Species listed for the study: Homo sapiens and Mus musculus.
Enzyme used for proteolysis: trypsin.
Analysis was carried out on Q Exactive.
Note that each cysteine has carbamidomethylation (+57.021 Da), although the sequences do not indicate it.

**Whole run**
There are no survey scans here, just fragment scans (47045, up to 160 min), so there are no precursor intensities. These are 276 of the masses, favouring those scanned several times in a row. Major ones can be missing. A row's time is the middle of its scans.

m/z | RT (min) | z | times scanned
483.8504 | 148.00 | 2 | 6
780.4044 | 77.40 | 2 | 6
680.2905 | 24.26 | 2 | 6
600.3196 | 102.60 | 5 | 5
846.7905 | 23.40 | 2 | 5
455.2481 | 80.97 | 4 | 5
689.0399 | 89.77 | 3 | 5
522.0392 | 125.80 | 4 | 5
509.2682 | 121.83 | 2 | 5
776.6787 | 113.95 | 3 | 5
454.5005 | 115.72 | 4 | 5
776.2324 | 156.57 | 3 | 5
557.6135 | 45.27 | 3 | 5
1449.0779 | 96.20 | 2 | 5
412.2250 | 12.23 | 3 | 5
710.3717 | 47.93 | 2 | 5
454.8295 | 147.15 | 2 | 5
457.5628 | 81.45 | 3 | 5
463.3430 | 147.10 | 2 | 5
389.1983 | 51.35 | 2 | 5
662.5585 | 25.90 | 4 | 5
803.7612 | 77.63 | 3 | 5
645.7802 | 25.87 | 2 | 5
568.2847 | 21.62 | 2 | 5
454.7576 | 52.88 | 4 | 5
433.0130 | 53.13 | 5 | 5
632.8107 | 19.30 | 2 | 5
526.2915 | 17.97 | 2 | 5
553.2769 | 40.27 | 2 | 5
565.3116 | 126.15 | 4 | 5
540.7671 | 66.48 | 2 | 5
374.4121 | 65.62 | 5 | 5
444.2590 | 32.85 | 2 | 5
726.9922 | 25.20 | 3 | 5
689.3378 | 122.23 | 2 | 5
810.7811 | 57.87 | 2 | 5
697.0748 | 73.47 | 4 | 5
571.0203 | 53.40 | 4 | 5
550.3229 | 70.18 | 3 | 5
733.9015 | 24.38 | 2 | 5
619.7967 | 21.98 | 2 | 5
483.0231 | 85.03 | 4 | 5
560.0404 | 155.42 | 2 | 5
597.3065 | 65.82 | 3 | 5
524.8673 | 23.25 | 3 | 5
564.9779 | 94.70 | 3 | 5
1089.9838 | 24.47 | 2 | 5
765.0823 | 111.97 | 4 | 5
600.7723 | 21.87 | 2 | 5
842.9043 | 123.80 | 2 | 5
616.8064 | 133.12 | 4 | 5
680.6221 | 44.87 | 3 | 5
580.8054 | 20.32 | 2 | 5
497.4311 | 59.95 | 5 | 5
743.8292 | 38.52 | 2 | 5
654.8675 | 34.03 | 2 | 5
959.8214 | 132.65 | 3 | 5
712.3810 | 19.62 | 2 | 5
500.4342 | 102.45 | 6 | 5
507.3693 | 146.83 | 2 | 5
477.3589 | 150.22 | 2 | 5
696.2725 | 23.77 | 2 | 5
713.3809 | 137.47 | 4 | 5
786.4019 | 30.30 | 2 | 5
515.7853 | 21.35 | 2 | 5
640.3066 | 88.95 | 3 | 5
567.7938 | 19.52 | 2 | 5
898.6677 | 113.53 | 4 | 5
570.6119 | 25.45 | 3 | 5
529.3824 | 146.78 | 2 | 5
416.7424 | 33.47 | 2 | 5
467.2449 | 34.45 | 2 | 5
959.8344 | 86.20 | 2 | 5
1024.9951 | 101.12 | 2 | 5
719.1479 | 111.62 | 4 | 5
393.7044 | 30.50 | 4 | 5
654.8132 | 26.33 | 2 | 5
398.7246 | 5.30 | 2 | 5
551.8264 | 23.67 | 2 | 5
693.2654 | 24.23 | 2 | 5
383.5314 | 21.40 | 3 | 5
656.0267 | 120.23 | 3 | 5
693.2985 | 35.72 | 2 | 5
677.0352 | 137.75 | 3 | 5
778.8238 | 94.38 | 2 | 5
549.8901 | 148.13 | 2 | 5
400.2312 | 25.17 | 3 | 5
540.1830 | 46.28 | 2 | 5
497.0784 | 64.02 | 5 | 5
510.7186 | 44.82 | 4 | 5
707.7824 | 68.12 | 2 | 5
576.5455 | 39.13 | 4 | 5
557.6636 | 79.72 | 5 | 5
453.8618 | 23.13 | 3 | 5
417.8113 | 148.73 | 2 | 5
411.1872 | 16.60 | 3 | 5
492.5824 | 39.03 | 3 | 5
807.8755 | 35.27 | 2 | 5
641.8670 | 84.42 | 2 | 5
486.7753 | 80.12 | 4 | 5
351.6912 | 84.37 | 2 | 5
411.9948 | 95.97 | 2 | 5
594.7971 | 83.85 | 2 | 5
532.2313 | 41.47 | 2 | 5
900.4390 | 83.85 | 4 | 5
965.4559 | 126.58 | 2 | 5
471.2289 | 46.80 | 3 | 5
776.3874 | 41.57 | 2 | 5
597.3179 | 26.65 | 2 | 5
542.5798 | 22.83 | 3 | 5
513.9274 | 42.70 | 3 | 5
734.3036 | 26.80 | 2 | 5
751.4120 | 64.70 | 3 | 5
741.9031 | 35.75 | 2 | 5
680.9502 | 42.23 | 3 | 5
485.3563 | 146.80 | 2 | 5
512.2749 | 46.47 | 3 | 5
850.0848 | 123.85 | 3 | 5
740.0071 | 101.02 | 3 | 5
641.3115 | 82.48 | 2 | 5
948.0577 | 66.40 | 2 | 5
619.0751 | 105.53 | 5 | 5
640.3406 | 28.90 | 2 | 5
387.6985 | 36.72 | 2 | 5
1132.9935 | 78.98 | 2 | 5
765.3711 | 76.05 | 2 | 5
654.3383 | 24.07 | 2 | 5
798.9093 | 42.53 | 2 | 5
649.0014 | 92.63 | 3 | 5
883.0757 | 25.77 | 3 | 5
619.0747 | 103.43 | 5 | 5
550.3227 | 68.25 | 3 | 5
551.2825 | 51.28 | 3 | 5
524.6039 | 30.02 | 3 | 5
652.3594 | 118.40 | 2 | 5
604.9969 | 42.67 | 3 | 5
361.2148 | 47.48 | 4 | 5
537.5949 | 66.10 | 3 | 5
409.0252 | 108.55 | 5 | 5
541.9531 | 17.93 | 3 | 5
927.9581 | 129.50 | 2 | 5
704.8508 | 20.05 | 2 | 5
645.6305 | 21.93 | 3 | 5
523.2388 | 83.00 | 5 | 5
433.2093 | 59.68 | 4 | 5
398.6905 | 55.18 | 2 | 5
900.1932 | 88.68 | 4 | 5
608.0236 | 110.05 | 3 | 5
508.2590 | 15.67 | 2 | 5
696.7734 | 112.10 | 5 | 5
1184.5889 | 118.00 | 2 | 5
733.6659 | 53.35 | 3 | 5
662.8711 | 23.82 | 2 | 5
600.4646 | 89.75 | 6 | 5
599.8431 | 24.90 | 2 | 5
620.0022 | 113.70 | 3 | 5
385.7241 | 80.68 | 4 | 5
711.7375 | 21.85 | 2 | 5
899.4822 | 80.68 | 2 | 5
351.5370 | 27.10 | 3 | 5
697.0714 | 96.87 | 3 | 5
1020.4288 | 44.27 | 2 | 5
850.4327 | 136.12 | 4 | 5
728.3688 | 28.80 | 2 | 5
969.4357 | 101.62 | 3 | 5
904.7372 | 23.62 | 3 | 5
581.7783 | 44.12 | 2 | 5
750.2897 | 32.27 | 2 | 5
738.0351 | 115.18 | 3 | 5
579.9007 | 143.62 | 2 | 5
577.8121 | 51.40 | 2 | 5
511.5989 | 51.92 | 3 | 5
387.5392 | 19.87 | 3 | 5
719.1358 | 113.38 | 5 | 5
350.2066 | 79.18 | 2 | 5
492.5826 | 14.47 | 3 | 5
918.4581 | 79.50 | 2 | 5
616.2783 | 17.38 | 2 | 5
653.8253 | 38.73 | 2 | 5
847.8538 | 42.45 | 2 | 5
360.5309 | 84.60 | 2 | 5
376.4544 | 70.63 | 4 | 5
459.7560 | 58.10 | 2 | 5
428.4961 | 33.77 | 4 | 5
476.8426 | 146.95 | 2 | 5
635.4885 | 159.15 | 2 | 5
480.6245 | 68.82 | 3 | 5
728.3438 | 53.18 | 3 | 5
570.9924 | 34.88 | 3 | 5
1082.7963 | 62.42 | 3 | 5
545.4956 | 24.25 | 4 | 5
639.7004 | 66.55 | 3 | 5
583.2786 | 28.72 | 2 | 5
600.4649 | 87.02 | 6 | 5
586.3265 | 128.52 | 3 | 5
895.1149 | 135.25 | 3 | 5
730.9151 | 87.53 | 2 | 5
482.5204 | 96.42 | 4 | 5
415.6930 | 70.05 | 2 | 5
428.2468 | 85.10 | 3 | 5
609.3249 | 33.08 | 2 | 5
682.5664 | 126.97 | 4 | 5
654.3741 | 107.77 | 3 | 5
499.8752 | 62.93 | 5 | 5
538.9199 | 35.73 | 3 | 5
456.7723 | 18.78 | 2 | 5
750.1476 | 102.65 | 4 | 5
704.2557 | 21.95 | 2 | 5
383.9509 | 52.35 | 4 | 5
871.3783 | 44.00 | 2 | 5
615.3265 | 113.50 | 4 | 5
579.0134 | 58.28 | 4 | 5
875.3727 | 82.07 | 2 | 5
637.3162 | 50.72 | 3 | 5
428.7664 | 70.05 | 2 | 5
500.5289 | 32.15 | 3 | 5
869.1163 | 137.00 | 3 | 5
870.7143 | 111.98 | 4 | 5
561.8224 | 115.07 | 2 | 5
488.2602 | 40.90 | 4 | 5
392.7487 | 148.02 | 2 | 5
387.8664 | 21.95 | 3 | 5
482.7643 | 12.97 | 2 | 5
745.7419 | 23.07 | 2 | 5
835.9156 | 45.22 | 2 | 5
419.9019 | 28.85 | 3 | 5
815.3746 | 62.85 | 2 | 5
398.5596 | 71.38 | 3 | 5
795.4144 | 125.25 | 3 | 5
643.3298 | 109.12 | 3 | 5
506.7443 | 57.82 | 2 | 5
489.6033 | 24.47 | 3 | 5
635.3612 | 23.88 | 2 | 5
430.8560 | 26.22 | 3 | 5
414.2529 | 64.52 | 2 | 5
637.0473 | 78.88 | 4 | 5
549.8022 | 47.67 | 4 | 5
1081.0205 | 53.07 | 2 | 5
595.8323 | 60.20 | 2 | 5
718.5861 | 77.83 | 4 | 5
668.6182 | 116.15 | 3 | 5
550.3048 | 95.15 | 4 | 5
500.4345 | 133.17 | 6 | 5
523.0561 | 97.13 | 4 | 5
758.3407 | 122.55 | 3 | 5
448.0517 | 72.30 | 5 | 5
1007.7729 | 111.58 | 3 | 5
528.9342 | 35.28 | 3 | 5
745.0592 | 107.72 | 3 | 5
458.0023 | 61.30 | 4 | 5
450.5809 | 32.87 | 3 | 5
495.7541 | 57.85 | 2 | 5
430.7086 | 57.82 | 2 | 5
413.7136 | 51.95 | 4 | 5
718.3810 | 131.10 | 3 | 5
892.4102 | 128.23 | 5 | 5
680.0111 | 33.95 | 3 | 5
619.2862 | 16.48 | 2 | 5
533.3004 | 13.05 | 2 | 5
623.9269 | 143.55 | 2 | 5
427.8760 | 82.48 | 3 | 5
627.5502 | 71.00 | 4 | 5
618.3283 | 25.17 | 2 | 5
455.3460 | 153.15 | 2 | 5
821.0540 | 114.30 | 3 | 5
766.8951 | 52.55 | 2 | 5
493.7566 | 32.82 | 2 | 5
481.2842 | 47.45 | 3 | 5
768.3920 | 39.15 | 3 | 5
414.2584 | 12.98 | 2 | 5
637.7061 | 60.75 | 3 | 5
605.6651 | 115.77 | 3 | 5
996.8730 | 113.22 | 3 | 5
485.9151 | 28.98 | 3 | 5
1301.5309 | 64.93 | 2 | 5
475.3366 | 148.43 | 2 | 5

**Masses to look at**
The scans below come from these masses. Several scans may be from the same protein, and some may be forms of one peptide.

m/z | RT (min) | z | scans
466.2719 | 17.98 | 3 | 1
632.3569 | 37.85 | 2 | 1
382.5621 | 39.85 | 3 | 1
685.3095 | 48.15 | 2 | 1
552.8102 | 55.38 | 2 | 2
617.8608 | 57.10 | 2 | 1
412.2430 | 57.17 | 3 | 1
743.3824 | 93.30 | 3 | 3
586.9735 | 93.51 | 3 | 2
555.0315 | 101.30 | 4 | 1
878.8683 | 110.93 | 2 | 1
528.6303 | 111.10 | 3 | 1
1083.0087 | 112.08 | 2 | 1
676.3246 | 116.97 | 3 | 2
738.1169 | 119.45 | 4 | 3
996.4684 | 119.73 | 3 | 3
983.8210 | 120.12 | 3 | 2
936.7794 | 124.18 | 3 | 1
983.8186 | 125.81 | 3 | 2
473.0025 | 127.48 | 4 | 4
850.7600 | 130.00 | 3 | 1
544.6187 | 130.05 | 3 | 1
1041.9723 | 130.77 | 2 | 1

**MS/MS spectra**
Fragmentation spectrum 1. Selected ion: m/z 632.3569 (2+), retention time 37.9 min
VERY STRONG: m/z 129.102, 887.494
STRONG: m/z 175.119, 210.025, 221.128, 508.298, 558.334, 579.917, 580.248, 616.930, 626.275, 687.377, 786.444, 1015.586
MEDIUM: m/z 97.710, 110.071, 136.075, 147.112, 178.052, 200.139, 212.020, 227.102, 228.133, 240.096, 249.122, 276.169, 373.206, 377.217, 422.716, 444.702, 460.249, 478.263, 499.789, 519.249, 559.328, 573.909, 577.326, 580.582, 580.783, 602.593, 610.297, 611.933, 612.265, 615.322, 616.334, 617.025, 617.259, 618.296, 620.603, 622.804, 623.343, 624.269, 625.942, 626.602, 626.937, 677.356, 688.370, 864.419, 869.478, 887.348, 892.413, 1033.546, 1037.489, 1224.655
Fragment assignments: 175.12 y1 +R | 558.33 y5 | 687.38 y6 +E | 786.44 y7 +V | 887.49 y8 +T | 1015.59 y9 +K | 508.30 y9++ | 249.12 b2 +TF | 377.22 b3 +K | 478.26 b4 +T | 577.33 b5 +V | 869.48 y8-H2O | 460.25 b4-H2O | 688.37 b6-H2O | 221.13 a2 | 623.34 p-H2O++
Plausible peptides:
#1 TFKTVEPTGKR [0.99]
Source protein: RNA-binding protein RO60 (RO60, P10155)

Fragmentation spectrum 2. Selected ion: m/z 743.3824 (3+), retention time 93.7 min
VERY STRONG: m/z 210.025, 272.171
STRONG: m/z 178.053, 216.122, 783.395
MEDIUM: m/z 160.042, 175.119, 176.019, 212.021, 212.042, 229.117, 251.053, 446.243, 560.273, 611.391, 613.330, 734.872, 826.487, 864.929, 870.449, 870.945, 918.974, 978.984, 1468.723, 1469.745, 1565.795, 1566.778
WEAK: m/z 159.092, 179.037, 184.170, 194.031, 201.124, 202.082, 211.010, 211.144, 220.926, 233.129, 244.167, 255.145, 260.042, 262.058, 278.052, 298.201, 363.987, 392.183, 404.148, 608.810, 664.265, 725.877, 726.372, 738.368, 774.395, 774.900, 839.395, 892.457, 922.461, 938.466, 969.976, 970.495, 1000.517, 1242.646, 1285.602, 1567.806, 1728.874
Fragment assignments: no assignments
Plausible peptides: not identified

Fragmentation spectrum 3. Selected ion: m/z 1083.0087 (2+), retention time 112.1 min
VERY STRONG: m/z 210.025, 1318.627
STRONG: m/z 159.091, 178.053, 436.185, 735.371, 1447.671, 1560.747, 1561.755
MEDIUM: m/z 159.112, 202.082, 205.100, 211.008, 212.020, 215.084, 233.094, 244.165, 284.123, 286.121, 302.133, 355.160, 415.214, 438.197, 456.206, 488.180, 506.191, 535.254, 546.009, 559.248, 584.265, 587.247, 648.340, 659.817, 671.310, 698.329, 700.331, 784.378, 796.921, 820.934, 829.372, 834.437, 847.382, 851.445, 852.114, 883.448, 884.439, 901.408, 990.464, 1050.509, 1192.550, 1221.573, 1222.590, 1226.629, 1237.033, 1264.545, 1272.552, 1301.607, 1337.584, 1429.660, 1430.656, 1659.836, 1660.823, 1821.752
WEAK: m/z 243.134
Fragment assignments: 436.19 y3 +CEK | 535.25 y4 +V | 648.34 y5 +L | 735.37 y6 +S | 834.44 y7 +V | 1050.51 y9 +SE | 1221.57 y11 +GN | 1318.63 y12 +P | 659.82 y12++ | 1447.67 y13 +E | 1560.75 y14 +L | 1659.84 y15 +V | 233.09 b2 +MT | 506.19 b5 +AN[+0.9840]S | 847.38 b8 +VLE | 1430.66 b14 | 1301.61 y12-NH3 | 1429.66 y13-H2O | 215.08 b2-H2O | 286.12 b3-H2O | 488.18 b5-H2O | 587.25 b6-H2O | 700.33 b7-H2O | 829.37 b8-H2O | 205.10 a2 | 202.08 NS internal | 243.13 LE internal | 284.12 EPG internal | 302.13 N[+0.9840]SV internal | 415.21 N[+0.9840]SVL internal | 584.27 PGNSEV internal | 1561.76 y14 iso1
Plausible peptides:
#1 MTAN[+0.9840]SVLEPGNSEVSLVCEK [0.95]
Source protein: RNA-binding protein RO60 (RO60, P10155)

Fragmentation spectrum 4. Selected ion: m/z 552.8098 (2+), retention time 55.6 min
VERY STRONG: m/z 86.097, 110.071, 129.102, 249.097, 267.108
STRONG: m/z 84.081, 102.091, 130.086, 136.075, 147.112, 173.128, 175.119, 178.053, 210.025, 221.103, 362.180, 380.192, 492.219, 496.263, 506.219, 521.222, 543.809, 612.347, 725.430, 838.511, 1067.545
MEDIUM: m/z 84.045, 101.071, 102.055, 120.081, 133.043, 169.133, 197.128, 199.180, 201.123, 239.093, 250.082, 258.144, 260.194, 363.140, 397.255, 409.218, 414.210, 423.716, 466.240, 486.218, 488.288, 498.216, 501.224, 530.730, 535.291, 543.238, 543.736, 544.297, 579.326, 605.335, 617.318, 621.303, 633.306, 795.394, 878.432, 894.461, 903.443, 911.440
Fragment assignments: 147.11 y1 +K | 260.19 y2 +L | 397.26 y3 +H | 612.35 y5 +TN | 725.43 y6 +L | 838.51 y7 +L | 488.29 y8++ +H | 267.11 b2 +EH | 380.19 b3 +L | 129.10 y1-H2O | 130.09 y1-NH3 | 249.10 b2-H2O | 362.18 b3-H2O | 414.21 b7-H2O++ | 102.06 a1 | 543.81 p-H2O++ | 544.30 p-NH3++ | 466.24 LTNH internal | 84.05 imm(E-H2O) | 84.08 imm(K-NH3) | 86.10 imm(L/I) | 110.07 imm(H)
Plausible peptides:
#1 EHLLTNHLK [0.99]
Source protein: RNA-binding protein RO60 (RO60, P10155)

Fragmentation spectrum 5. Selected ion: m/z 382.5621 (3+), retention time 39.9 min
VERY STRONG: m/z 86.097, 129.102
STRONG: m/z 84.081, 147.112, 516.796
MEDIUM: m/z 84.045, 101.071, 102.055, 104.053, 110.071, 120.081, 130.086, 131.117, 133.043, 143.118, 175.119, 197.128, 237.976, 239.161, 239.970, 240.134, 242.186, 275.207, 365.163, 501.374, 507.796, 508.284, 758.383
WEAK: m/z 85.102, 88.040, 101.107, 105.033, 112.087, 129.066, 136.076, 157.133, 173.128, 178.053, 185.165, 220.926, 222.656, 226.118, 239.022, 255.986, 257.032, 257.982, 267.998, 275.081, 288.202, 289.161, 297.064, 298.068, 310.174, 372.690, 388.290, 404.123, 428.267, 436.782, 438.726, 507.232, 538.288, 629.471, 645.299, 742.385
Fragment assignments: 147.11 y1 +K | 275.21 y2 +K | 388.29 y3 +L | 501.37 y4 +L | 629.47 y5 +K | 436.78 y7++ +NE | 516.80 y8++ +C | 645.30 b5 | 758.38 b6 +L | 129.10 y1-H2O | 130.09 y1-NH3 | 428.27 y7-NH3++ | 507.80 y8-H2O++ | 508.28 y8-NH3++ | 242.19 KL internal | 275.08 CN internal | 404.12 CNE internal | 84.05 imm(E-H2O) | 84.08 imm(K-NH3) | 86.10 imm(L/I) | 101.11 imm(K) | 102.06 imm(E) | 133.04 imm(C(cam))
Plausible peptides:
#1 LCNEKLLKK [0.99]
Source protein: RNA-binding protein RO60 (RO60, P10155)

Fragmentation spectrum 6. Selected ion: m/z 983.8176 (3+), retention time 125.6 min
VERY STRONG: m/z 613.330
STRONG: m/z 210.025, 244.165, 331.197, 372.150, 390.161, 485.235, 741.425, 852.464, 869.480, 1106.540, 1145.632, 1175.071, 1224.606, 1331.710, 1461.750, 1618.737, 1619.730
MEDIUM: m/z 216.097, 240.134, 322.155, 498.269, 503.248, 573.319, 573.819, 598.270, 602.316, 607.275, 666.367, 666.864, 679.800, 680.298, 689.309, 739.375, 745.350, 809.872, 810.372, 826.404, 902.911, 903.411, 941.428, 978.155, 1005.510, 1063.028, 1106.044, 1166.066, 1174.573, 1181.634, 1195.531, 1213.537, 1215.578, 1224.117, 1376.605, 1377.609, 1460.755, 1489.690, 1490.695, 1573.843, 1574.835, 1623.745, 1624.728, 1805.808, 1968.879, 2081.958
Fragment assignments: 244.17 y2 +PK | 331.20 y3 +S | 613.33 y6 +PGQ | 741.43 y7 +K | 869.48 y8 +Q | 1145.63 y10 +YL | 573.32 y10++ | 1331.71 y11 +W | 666.37 y11++ | 1460.76 y12 +E | 1573.84 y13 +L | 390.16 b4 | 503.25 b5 +I | 602.32 b6 +V | 739.38 b7 +H | 826.40 b8 +S | 498.27 y5-H2O | 852.46 y8-NH3 | 372.15 b4-H2O | 485.24 b5-H2O | 1195.53 b12-NH3 | 598.27 b12-NH3++ | 679.80 b13-NH3++ | 216.10 SQ internal | 573.82 y10++ iso1 | 666.86 y11++ iso1 | 680.30 b13-NH3++ iso1 | 1461.75 y12 iso1 | 1574.84 y13 iso1
Plausible peptides:
#1 SSQSIVHSNGNTYLEWYLQKPGQSPK as its M+1 isotope [0.90]
Source protein: IgE L chain kappa (A0A0D5ZY64, Mus musculus)

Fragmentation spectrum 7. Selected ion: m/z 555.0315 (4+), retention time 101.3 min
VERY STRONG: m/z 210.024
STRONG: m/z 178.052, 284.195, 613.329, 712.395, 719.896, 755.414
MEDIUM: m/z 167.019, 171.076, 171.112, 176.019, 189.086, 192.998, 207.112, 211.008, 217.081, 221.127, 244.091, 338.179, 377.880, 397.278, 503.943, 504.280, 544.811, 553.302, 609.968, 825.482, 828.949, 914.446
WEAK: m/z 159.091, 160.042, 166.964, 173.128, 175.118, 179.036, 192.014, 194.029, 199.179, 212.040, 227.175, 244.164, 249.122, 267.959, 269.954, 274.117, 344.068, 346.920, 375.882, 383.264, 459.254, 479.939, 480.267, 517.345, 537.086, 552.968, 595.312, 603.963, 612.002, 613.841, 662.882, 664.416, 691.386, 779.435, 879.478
Fragment assignments: 175.12 y1 +R | 338.18 y2 +Y | 544.81 y9++ | 691.39 y12++ +GVH | 719.90 y13++ +G | 480.27 y13+++ | 755.41 y14++ +A | 503.94 y14+++ | 828.95 y15++ +F | 552.97 y15+++ | 879.48 y16++ +T | 217.08 b2 +TD | 189.09 a2 | 504.28 y14+++ iso1 | 553.30 y15+++ iso1
Plausible peptides:
#1 TDNETFAGGVHPAIALREYR [0.99]
Source protein: RNA-binding protein RO60 (RO60, P10155)

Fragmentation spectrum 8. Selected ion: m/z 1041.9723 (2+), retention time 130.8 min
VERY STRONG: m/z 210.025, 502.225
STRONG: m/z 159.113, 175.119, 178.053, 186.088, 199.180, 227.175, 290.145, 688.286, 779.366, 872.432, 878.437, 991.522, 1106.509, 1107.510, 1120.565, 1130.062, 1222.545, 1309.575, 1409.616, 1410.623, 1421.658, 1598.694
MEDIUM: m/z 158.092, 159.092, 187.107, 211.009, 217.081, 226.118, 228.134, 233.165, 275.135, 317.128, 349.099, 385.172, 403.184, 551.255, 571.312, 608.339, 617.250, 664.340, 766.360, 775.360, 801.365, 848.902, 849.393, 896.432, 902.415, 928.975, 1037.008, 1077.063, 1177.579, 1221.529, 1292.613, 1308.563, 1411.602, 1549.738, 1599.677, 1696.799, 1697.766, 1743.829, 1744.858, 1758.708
Fragment assignments: 175.12 y1 +R | 290.15 y2 +D | 502.23 y4 +PD | 617.25 y5 +D | 688.29 y6 +A | 801.37 y7 +I | 902.42 y8 +T | 1106.51 y10 +GF | 1221.53 y11 +N[+0.9840] | 1308.56 y12 +S | 1409.62 y13 +T | 227.18 b2 +LI | 158.09 y1-NH3 | 199.18 a2 | 317.13 VCG internal | 349.10 CGM internal | 1107.51 y10 iso1 | 1410.62 y13 iso1
Plausible peptides:
#1 LIVCGMTSN[+0.9840]GFTIADPDDR [0.98]
Source protein: RNA-binding protein RO60 (RO60, P10155)

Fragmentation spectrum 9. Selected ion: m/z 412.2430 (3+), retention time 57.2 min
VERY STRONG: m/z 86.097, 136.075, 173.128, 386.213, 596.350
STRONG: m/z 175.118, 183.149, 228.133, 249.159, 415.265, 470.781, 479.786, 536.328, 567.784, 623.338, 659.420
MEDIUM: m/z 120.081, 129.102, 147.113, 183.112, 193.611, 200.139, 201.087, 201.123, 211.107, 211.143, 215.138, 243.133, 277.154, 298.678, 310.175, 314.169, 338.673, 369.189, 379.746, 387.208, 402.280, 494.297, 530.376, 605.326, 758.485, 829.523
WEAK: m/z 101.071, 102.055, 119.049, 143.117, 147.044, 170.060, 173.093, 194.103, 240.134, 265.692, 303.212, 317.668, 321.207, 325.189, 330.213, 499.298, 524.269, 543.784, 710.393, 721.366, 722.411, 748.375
Fragment assignments: 175.12 y1 +R | 303.21 y2 +K | 402.28 y3 +V | 530.38 y4 +K | 265.69 y4++ | 659.42 y5 +E | 330.21 y5++ | 758.49 y6 +V | 379.75 y6++ | 829.52 y7 +A | 415.27 y7++ | 479.79 y8++ +E | 536.33 y9++ +L | 277.15 b2 +YL | 321.21 y5-H2O++ | 470.78 y8-H2O++ | 249.16 a2 | 173.09 EA-CO internal | 201.09 EA internal | 215.14 LE-CO internal | 243.13 LE internal | 314.17 LEA internal | 86.10 imm(L/I) | 102.06 imm(E) | 136.08 imm(Y)
Plausible peptides:
#1 YLEAVEKVKR [0.99]
Source protein: RNA-binding protein RO60 (RO60, P10155)

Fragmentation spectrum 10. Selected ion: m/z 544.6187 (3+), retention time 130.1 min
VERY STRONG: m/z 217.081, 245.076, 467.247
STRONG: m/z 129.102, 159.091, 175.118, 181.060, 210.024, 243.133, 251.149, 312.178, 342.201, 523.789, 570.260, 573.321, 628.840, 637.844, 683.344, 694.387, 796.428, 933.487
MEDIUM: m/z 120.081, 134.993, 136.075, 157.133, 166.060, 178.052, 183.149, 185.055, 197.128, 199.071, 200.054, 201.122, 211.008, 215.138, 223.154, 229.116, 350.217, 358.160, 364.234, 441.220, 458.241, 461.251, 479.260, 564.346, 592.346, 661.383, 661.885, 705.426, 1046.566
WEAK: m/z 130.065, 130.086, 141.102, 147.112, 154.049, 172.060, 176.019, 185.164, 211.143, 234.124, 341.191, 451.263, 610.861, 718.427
Fragment assignments: 175.12 y1 +R | 312.18 y2 +H | 441.22 y3 +E | 570.26 y4 +E | 683.34 y5 +I | 796.43 y6 +L | 933.49 y7 +H | 467.25 y7++ | 1046.57 y8 +I | 523.79 y8++ | 573.32 y9++ +V | 637.84 y10++ +E | 694.39 y11++ +L | 245.08 b2 +DE | 358.16 b3 +L | 458.24 y7-H2O++ | 628.84 y10-H2O++ | 217.08 a2 | 201.12 EV-CO internal | 215.14 EL-CO internal | 223.15 IH-CO internal | 229.12 EV internal | 243.13 EL internal | 251.15 IH internal | 342.20 LEV internal | 350.22 VIH internal | 364.23 IHL internal | 479.26 EVIH internal
Plausible peptides:
#1 DELEVIHLIEEHR [0.99]
Source protein: RNA-binding protein RO60 (RO60, P10155)

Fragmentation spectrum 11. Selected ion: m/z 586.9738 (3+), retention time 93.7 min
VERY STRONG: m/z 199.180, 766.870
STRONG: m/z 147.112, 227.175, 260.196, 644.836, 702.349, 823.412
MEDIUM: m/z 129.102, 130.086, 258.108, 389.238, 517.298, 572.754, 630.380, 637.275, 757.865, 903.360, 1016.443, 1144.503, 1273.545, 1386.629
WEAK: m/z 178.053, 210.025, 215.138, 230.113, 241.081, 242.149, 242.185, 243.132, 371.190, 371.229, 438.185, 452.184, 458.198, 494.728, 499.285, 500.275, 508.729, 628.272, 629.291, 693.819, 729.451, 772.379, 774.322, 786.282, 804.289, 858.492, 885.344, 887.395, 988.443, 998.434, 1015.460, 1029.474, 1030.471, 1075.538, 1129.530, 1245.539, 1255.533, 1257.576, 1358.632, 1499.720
Fragment assignments: 147.11 y1 +K | 260.20 y2 +I | 389.24 y3 +E | 517.30 y4 +Q | 630.38 y5 +I | 729.45 y6 +V | 858.49 y7 +E | 1075.54 y9 +GC | 644.84 y11++ +GR | 702.35 y12++ +D | 766.87 y13++ +E | 823.41 y14++ +I | 227.18 b2 +LI | 1129.53 b10 | 1499.72 b13 +IQE | 129.10 y1-H2O | 130.09 y1-NH3 | 242.19 y2-H2O | 371.23 y3-H2O | 499.29 y4-H2O | 500.28 y4-NH3 | 757.87 y13-H2O++ | 199.18 a2 | 215.14 IE-CO internal | 230.11 QE-CO internal | 242.15 IQ internal | 243.13 IE internal | 258.11 QE internal | 371.19 IQE internal | 458.20 EDGR internal
Plausible peptides:
#1 LIEDGRGCEVIQEIK [0.99]
Source protein: RNA-binding protein RO60 (RO60, P10155)

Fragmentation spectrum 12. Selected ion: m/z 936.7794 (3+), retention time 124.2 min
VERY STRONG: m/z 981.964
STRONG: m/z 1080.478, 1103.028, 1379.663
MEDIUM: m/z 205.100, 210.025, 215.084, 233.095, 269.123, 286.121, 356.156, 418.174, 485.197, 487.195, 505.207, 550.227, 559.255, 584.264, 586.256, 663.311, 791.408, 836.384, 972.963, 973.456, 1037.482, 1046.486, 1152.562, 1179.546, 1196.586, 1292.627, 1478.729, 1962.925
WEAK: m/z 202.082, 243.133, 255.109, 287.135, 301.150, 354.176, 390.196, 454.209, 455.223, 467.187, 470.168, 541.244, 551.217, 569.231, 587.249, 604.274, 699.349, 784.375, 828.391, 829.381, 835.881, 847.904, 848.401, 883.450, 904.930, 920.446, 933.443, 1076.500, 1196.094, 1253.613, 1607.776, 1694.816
Fragment assignments: 390.20 y3 +NEK | 550.23 y4 +C | 663.31 y5 +L | 791.41 y6 +K | 920.45 y7 +E | 1080.48 y8 +C | 1179.55 y9 +V | 1292.63 y10 +L | 1379.66 y11 +S | 1478.73 y12 +V | 1607.78 y13 +E | 1694.82 y14 +S | 847.90 y14++ | 904.93 y15++ +N | 933.44 y16++ +G | 1962.93 y17 +P | 981.96 y17++ | 1046.49 y18++ +E | 1103.03 y19++ +L | 1152.56 y20++ +V | 233.10 b2 +MT | 418.17 b4 +AN | 505.21 b5 +S | 604.27 b6 +V | 972.96 y17-H2O++ | 973.46 y17-NH3++ | 1037.48 y18-H2O++ | 215.08 b2-H2O | 286.12 b3-H2O | 487.20 b5-H2O | 587.25 b6-NH3 | 699.35 b7-H2O | 828.39 b8-H2O | 829.38 b8-NH3 | 205.10 a2 | 202.08 NS internal | 243.13 LE internal | 269.12 PGN internal | 287.14 TAN internal | 301.15 NSV internal | 356.16 PGNS internal | 485.20 PGNSE internal | 584.26 PGNSEV internal | 848.40 y14++ iso1
Plausible peptides:
#1 MTANSVLEPGNSEVSLVCEKLCNEK [0.99]
Source protein: RNA-binding protein RO60 (RO60, P10155)

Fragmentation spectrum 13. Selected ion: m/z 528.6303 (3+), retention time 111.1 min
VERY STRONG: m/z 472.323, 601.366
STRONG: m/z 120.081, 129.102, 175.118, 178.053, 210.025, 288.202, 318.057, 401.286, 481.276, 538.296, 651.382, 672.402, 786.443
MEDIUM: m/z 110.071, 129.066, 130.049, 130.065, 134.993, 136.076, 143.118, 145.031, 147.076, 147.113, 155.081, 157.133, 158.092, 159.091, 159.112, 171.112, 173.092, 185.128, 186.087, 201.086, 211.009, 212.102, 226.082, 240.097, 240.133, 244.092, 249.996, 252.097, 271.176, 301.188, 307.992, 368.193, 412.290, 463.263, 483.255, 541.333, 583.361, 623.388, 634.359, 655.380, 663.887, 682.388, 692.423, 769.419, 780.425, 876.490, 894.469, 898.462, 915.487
Fragment assignments: 175.12 y1 +R | 288.20 y2 +I | 401.29 y3 +L | 472.32 y4 +A | 601.37 y5 +E | 301.19 y5++ | 672.40 y6 +A | 786.44 y7 +N | 915.49 y8 +E | 663.89 y12++ | 158.09 y1-NH3 | 271.18 y2-NH3 | 655.38 y6-NH3 | 769.42 y7-NH3 | 898.46 y8-NH3 | 240.10 b2-H2O | 368.19 b3-H2O | 481.28 b4-H2O | 538.30 b5-H2O | 651.38 b6-H2O | 780.43 b7-H2O | 894.47 b8-H2O | 483.26 b9-H2O++ | 143.12 LG-CO internal | 157.13 AL-CO internal | 171.11 LG internal | 173.09 AE-CO internal | 185.13 AL internal | 186.09 NA internal | 201.09 AE internal | 226.08 EN-H2O internal | 244.09 EN internal | 412.29 KLGL internal
Plausible peptides:
#1 EQKLGLENAEALIR [0.99]
Source protein: RNA-binding protein RO60 (RO60, P10155)

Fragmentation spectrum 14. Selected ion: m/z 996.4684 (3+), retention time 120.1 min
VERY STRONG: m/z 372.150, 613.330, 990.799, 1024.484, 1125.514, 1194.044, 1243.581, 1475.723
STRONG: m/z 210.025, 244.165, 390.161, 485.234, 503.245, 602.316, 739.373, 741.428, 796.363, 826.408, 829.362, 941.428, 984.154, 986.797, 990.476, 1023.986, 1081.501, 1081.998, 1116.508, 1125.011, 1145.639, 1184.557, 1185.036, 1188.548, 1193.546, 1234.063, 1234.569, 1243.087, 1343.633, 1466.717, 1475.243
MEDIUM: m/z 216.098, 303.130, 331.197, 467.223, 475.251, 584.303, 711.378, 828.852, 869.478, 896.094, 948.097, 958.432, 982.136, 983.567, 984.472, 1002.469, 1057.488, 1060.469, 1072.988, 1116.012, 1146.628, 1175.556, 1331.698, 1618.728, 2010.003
Fragment assignments: 244.17 y2 +PK | 331.20 y3 +S | 1024.48 y17++ | 1081.50 y18++ +N | 1125.01 y19++ +S | 1193.55 y20++ +H | 1243.09 y21++ +V | 303.13 b3 +SSQ | 390.16 b4 +S | 503.25 b5 +L | 602.32 b6 +V | 739.37 b7 +H | 826.41 b8 +S | 1116.01 y19-H2O++ | 1116.51 y19-NH3++ | 1184.56 y20-H2O++ | 1185.04 y20-NH3++ | 1234.57 y21-NH3++ | 372.15 b4-H2O | 485.23 b5-H2O | 584.30 b6-H2O | 475.25 a5 | 711.38 a7 | 990.48 p-H2O+++ | 990.80 p-NH3+++ | 216.10 SQ internal | 1082.00 y18++ iso1 | 1125.51 y19++ iso1 | 1194.04 y20++ iso1
Plausible peptides:
#1 SSQSLVHSNGNTYLNWY[+79.9663]LQKAGQSPK [0.55]
#2 SSQSLVHSNGNTY[+79.9663]LNWYLQKAGQSPK [0.30]
Source protein: Ig kappa chain V-II region 26-10 (P01631, Mus musculus)

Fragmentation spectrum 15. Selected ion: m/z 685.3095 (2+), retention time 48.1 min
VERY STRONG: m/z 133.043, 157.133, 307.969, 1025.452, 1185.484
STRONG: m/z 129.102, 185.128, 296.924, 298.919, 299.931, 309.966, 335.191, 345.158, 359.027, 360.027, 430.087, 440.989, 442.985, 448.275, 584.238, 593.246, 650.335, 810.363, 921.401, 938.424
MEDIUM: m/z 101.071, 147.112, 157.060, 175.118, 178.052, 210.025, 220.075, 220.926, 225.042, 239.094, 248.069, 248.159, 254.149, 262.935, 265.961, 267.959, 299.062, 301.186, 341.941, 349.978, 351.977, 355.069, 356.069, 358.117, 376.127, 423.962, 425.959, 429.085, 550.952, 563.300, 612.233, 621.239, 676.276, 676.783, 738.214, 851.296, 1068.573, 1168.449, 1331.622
Fragment assignments: 147.11 y1 +K | 248.16 y2 +T | 335.19 y3 +S | 448.28 y4 +I | 563.30 y5 +D | 650.34 y6 +S | 810.36 y7 +C | 938.42 y8 +Q | 1025.45 y9 +S | 1185.48 y10 +C | 593.25 y10++ | 185.13 b2 +AI | 345.16 b3 +C | 129.10 y1-H2O | 921.40 y8-NH3 | 1168.45 y10-NH3 | 584.24 y10-H2O++ | 157.13 a2 | 220.08 CS-CO internal | 248.07 CS internal | 358.12 CSQ-H2O internal | 376.13 CSQ internal | 101.07 imm(Q) | 133.04 imm(C(cam))
Plausible peptides:
#1 AICSQCSDISTK [0.99]
Source protein: RNA-binding protein RO60 (RO60, P10155)

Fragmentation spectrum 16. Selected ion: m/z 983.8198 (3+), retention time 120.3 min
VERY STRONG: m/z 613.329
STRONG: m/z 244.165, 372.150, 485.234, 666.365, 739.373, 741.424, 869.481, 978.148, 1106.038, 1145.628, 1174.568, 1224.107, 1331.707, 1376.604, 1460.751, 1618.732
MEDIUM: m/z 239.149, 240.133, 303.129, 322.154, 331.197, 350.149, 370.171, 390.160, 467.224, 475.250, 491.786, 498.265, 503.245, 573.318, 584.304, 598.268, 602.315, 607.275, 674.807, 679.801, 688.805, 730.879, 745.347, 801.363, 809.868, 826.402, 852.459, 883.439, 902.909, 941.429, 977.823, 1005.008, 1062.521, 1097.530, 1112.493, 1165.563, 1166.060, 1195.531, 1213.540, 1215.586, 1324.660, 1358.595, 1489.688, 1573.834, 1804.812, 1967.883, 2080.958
Fragment assignments: 244.17 y2 +PK | 331.20 y3 +S | 613.33 y6 +PGQ | 741.42 y7 +K | 869.48 y8 +Q | 491.79 y9++ +L | 1145.63 y10 +Y | 573.32 y10++ | 1331.71 y11 +W | 1460.75 y12 +E | 730.88 y12++ | 1573.83 y13 +L | 1005.01 y17++ | 303.13 b3 +SSQ | 390.16 b4 +S | 503.25 b5 +I | 602.32 b6 +V | 739.37 b7 +H | 826.40 b8 +S | 498.27 y5-H2O | 852.46 y8-NH3 | 1165.56 y20-NH3++ | 372.15 b4-H2O | 485.23 b5-H2O | 584.30 b6-H2O | 1195.53 b12-NH3 | 598.27 b12-NH3++ | 1358.60 b13-NH3 | 679.80 b13-NH3++ | 475.25 a5 | 322.15 WY-CO internal | 350.15 WY internal | 370.17 PGQS internal | 467.22 PGQSP internal | 1166.06 y20-NH3++ iso1
Plausible peptides:
#1 SSQSIVHSNGNTYLEWYLQKPGQSPK as its M+1 isotope [0.90]
Source protein: IgE L chain kappa (A0A0D5ZY64, Mus musculus)

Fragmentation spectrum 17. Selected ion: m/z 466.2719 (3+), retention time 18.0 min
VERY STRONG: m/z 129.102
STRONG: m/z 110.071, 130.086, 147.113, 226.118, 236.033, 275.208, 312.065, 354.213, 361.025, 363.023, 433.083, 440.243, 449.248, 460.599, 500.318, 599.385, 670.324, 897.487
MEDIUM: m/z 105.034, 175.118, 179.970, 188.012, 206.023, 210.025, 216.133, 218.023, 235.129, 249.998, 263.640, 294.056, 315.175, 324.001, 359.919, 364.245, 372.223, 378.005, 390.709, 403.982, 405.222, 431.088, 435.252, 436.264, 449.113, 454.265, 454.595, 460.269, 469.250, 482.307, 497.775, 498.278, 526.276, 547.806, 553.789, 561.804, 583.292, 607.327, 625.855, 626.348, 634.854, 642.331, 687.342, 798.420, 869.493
Fragment assignments: 147.11 y1 +K | 275.21 y2 +K | 500.32 y4 +PQ | 599.39 y5 +V | 364.25 y6++ +K | 315.18 b3 +RSA | 469.25 b5 +PG | 235.13 b5++ | 526.28 b6 +G | 263.64 b6++ | 583.29 b7 +G | 670.32 b8 +S | 798.42 b9 +K | 897.49 b10 +V | 449.25 b10++ | 497.78 b11++ +P | 561.80 b12++ +Q | 625.86 b13++ +K | 129.10 y1-H2O | 130.09 y1-NH3 | 482.31 y4-H2O | 390.71 b9-H2O++ | 440.24 b10-H2O++ | 498.28 a6 | 642.33 a8 | 869.49 a10 | 460.27 p-H2O+++ | 460.60 p-NH3+++ | 216.13 SK internal | 226.12 PQ internal | 354.21 PQK internal | 372.22 GSKV internal
Plausible peptides:
#1 RSAPGGGSKVPQKK [0.99]
Source protein: Nucleophosmin (NPM1, P06748)

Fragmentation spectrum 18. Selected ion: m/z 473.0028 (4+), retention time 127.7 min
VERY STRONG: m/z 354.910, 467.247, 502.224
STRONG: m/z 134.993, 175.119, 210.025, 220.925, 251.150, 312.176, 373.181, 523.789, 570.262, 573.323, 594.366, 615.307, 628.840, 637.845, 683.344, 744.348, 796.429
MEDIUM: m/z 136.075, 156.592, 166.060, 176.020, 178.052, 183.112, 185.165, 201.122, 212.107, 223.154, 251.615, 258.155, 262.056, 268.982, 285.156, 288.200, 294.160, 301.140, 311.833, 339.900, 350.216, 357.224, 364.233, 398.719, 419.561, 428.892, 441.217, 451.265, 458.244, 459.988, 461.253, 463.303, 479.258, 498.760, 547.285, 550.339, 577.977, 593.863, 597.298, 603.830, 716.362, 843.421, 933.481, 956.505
Against scan 10, the neutral mass is about 257.15 Da heavier. The peaks in common include that scan's y4, y5, y6, y7, y7++, y8++, y9++ and y10++. Shifted by that mass: that scan's b2 to 502.22 (b4 here), b3 to 615.31 (b5 here).
Fragment assignments: 175.12 y1 +R | 312.18 y2 +H | 156.59 y2++ | 441.22 y3 +E | 570.26 y4 +E | 683.34 y5 +I | 796.43 y6 +L | 398.72 y6++ | 933.48 y7 +H | 467.25 y7++ | 311.83 y7+++ | 523.79 y8++ +I | 573.32 y9++ +V | 637.85 y10++ +E | 258.16 b2 +TR | 373.18 b3 +D | 502.22 b4 +E | 251.62 b4++ | 615.31 b5 +L | 744.35 b6 +E | 843.42 b7 +V | 956.51 b8 +I | 547.29 b9++ +H | 603.83 b10++ +L | 212.11 y3-H2O++ | 458.24 y7-H2O++ | 628.84 y10-H2O++ | 597.30 b5-H2O | 223.15 IH-CO internal | 251.15 IH internal | 350.22 VIH internal | 364.23 IHL internal | 463.30 VIHL internal | 479.26 EVIH internal
Plausible peptides:
#1 TRDELEVIHLIEEHR [0.99]
Source protein: RNA-binding protein RO60 (RO60, P10155)

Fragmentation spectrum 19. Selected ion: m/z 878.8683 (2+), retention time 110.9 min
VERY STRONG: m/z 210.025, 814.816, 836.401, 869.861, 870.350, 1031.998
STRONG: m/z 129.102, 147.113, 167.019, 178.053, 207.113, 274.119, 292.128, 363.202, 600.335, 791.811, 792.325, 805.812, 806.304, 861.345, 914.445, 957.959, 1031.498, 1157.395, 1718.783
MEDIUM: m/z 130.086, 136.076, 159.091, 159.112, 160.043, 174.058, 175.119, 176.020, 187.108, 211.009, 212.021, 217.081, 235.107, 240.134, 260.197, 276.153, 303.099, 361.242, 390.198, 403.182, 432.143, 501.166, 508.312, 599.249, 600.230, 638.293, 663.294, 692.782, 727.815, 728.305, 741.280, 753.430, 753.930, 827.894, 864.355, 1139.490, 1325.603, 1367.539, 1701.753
Fragment assignments: no assignments
Plausible peptides: unidentified

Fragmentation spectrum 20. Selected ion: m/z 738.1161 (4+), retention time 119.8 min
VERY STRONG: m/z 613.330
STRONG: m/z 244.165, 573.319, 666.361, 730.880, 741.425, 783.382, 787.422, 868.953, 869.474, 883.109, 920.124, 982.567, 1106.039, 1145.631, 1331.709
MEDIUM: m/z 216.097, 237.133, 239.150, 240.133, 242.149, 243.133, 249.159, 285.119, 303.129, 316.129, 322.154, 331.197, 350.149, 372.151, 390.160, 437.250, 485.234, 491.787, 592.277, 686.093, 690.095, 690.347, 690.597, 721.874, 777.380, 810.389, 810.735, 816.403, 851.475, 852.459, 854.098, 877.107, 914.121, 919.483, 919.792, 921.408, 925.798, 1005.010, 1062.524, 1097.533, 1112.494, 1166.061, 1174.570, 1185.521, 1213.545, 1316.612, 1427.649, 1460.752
Fragment assignments: 244.17 y2 +PK | 331.20 y3 +S | 613.33 y6 +PGQ | 741.43 y7 +K | 982.57 y9 +LQ | 491.79 y9++ | 1145.63 y10 +Y | 573.32 y10++ | 1331.71 y11 +W | 666.36 y11++ | 1460.75 y12 +E | 730.88 y12++ | 787.42 y13++ +L | 868.95 y14++ +Y | 919.48 y15++ +T | 1005.01 y17++ +GN | 303.13 b3 +SSQ | 390.16 b4 +S | 851.48 y8-H2O | 852.46 y8-NH3 | 721.87 y12-H2O++ | 285.12 b3-H2O | 372.15 b4-H2O | 485.23 b5-H2O | 216.10 SQ internal | 237.13 VH internal | 242.15 LQ internal | 243.13 LE internal | 316.13 EW internal | 322.15 WY-CO internal | 350.15 WY internal | 437.25 SIVH internal | 592.28 YLEW internal
Plausible peptides:
#1 SSQSIVHSNGNTYLEWYLQKPGQSPK as its M+1 isotope [0.90]
Source protein: IgE L chain kappa (A0A0D5ZY64, Mus musculus)

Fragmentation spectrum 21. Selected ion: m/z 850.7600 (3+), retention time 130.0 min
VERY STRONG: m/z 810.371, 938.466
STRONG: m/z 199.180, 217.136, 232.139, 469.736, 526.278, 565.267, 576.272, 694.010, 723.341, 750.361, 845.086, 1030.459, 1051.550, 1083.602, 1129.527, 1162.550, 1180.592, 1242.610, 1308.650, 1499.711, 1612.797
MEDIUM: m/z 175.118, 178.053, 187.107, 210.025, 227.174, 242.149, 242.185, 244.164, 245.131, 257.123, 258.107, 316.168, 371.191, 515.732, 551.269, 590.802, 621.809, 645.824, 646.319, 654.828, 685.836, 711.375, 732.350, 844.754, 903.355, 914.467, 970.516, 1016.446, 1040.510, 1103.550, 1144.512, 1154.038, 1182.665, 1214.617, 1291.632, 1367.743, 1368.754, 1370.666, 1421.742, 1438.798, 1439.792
Against scan 11, this peptide measures about 791.36 Da heavier. The peaks in common include that scan's b2, b10 and b13. Shifted by that mass: that scan's y1 to 938.47 (y8 here), y2 to 1051.55 (y9 here), y3 to 1180.59 (y10 here), y4 to 1308.65 (y11 here), y5 to 1421.74 (y12 here).
Fragment assignments: 175.12 y1 +R | 232.14 y2 +G | 576.27 y5 +SQE | 723.34 y6 +F | 810.37 y7 +S | 938.47 y8 +K | 469.74 y8++ | 1051.55 y9 +I | 526.28 y9++ | 1180.59 y10 +E | 590.80 y10++ | 1308.65 y11 +Q | 654.83 y11++ | 1421.74 y12 +I | 711.38 y12++ | 1040.51 y18++ | 732.35 y19+++ +D | 1162.55 y20++ +E | 227.17 b2 +LI | 1030.46 b9 | 515.73 b9++ | 1129.53 b10 +V | 565.27 b10++ | 1242.61 b11 +I | 621.81 b11++ | 1370.67 b12 +Q | 685.84 b12++ | 1499.71 b13 +E | 750.36 b13++ | 1612.80 b14 +I | 914.47 b16++ +KS | 1291.63 y11-NH3 | 645.82 y11-H2O++ | 646.32 y11-NH3++ | 1154.04 y20-NH3++ | 199.18 a2 | 1214.62 a11 | 844.75 p-H2O+++ | 845.09 p-NH3+++ | 242.15 IQ internal | 242.19 IK internal | 258.11 QE internal | 371.19 IQE internal
Plausible peptides:
#1 LIEDGRGCEVIQEIKSFSQEGR [0.99]
Source protein: RNA-binding protein RO60 (RO60, P10155)

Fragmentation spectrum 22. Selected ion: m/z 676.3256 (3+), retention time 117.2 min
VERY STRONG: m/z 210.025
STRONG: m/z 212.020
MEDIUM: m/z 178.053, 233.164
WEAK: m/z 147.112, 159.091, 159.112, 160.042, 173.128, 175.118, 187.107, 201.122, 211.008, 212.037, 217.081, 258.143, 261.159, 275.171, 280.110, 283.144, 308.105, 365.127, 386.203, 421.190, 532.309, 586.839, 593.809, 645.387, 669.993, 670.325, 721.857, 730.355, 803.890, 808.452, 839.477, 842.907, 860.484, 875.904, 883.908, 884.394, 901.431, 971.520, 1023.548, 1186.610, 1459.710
Fragment assignments: 147.11 y1 +K | 275.17 y2 +Q | 532.31 y4 +KE | 645.39 y5 +I | 808.45 y6 +Y | 971.52 y7 +Y | 1186.61 y10 +GGT | 593.81 y10++ | 1459.71 y13 +GSE | 730.36 y13++ | 803.89 y14++ +F | 883.91 y15++ +C | 261.16 b2 +FL | 421.19 b3 +C | 258.14 y2-NH3 | 386.20 y3-H2O | 233.16 a2 | 670.33 p-H2O+++
Plausible peptides:
#1 FLCFGSEGGTYYIKEQK [0.99]
Source protein: RNA-binding protein RO60 (RO60, P10155)

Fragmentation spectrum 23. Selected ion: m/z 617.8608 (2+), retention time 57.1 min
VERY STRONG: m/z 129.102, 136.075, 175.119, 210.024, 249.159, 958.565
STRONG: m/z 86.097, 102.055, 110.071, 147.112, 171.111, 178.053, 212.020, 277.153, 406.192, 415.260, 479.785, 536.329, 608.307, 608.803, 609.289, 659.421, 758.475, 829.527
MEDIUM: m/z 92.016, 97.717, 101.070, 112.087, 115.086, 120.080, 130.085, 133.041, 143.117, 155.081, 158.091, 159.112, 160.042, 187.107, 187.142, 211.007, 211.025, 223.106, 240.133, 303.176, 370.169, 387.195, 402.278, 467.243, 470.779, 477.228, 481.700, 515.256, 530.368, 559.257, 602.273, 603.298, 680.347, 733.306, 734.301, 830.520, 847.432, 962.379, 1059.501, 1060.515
Same neutral mass as scan 9, in a different charge state and at about the same time. Recurring here: that scan's y3, y4, y5, y6, y7, y7++, y8++ and y9++.
Fragment assignments: 175.12 y1 +R | 402.28 y3 +VK | 530.37 y4 +K | 659.42 y5 +E | 758.48 y6 +V | 829.53 y7 +A | 415.26 y7++ | 958.57 y8 +E | 479.79 y8++ | 536.33 y9++ +L | 277.15 b2 +YL | 406.19 b3 +E | 477.23 b4 +A | 158.09 y1-NH3 | 470.78 y8-H2O++ | 249.16 a2 | 143.12 AV-CO internal | 171.11 AV internal | 86.10 imm(L/I) | 102.06 imm(E) | 112.09 imm(R-NH3) | 136.08 imm(Y)
Plausible peptides:
#1 YLEAVEKVKR [0.99]
Source protein: RNA-binding protein RO60 (RO60, P10155)

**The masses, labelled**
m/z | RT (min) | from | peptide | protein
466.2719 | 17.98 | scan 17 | RSAPGGGSKVPQKK | NPM1
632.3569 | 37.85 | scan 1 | TFKTVEPTGKR | RO60
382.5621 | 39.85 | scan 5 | LCNEKLLKK | RO60
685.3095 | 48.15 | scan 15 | AICSQCSDISTK | RO60
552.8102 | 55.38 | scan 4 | EHLLTNHLK | RO60
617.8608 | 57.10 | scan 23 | YLEAVEKVKR | RO60
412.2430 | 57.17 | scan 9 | YLEAVEKVKR | RO60
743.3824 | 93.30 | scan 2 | unlabelled | -
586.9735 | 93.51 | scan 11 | LIEDGRGCEVIQEIK | RO60
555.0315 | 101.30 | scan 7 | TDNETFAGGVHPAIALREYR | RO60
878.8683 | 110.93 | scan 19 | unlabelled | -
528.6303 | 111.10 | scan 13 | EQKLGLENAEALIR | RO60
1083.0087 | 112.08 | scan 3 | MTAN[+0.9840]SVLEPGNSEVSLVCEK | RO60
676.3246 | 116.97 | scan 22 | FLCFGSEGGTYYIKEQK | RO60
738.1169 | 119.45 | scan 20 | SSQSIVHSNGNTYLEWYLQKPGQSPK as its M+1 isotope | IgE L chain kappa (A0A0D5ZY64)
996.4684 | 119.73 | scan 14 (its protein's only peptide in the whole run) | SSQSLVHSNGNTYLNWY[+79.9663]LQKAGQSPK (site uncertain) | Ig kappa chain V-II region 26-10 (P01631) (rests on one peptide)
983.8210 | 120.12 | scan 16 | SSQSIVHSNGNTYLEWYLQKPGQSPK as its M+1 isotope | IgE L chain kappa (A0A0D5ZY64)
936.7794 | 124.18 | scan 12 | MTANSVLEPGNSEVSLVCEKLCNEK | RO60
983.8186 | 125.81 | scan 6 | SSQSIVHSNGNTYLEWYLQKPGQSPK as its M+1 isotope | IgE L chain kappa (A0A0D5ZY64)
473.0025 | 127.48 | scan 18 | TRDELEVIHLIEEHR | RO60
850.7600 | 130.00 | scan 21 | LIEDGRGCEVIQEIKSFSQEGR | RO60
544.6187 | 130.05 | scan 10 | DELEVIHLIEEHR | RO60
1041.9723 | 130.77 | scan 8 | LIVCGMTSN[+0.9840]GFTIADPDDR | RO60

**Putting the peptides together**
- Scans 1, 3, 4, 5, 7, 8, 9, 10, 11, 12, 13, 15, 18, 21, 22 and 23: 15 peptides of RNA-binding protein RO60 (RO60, P10155). These scans cover residues 36-85, 97-108, 228-252, 256-264, 288-316, 360-370, 468-487 and 496-514 of its 538 residues.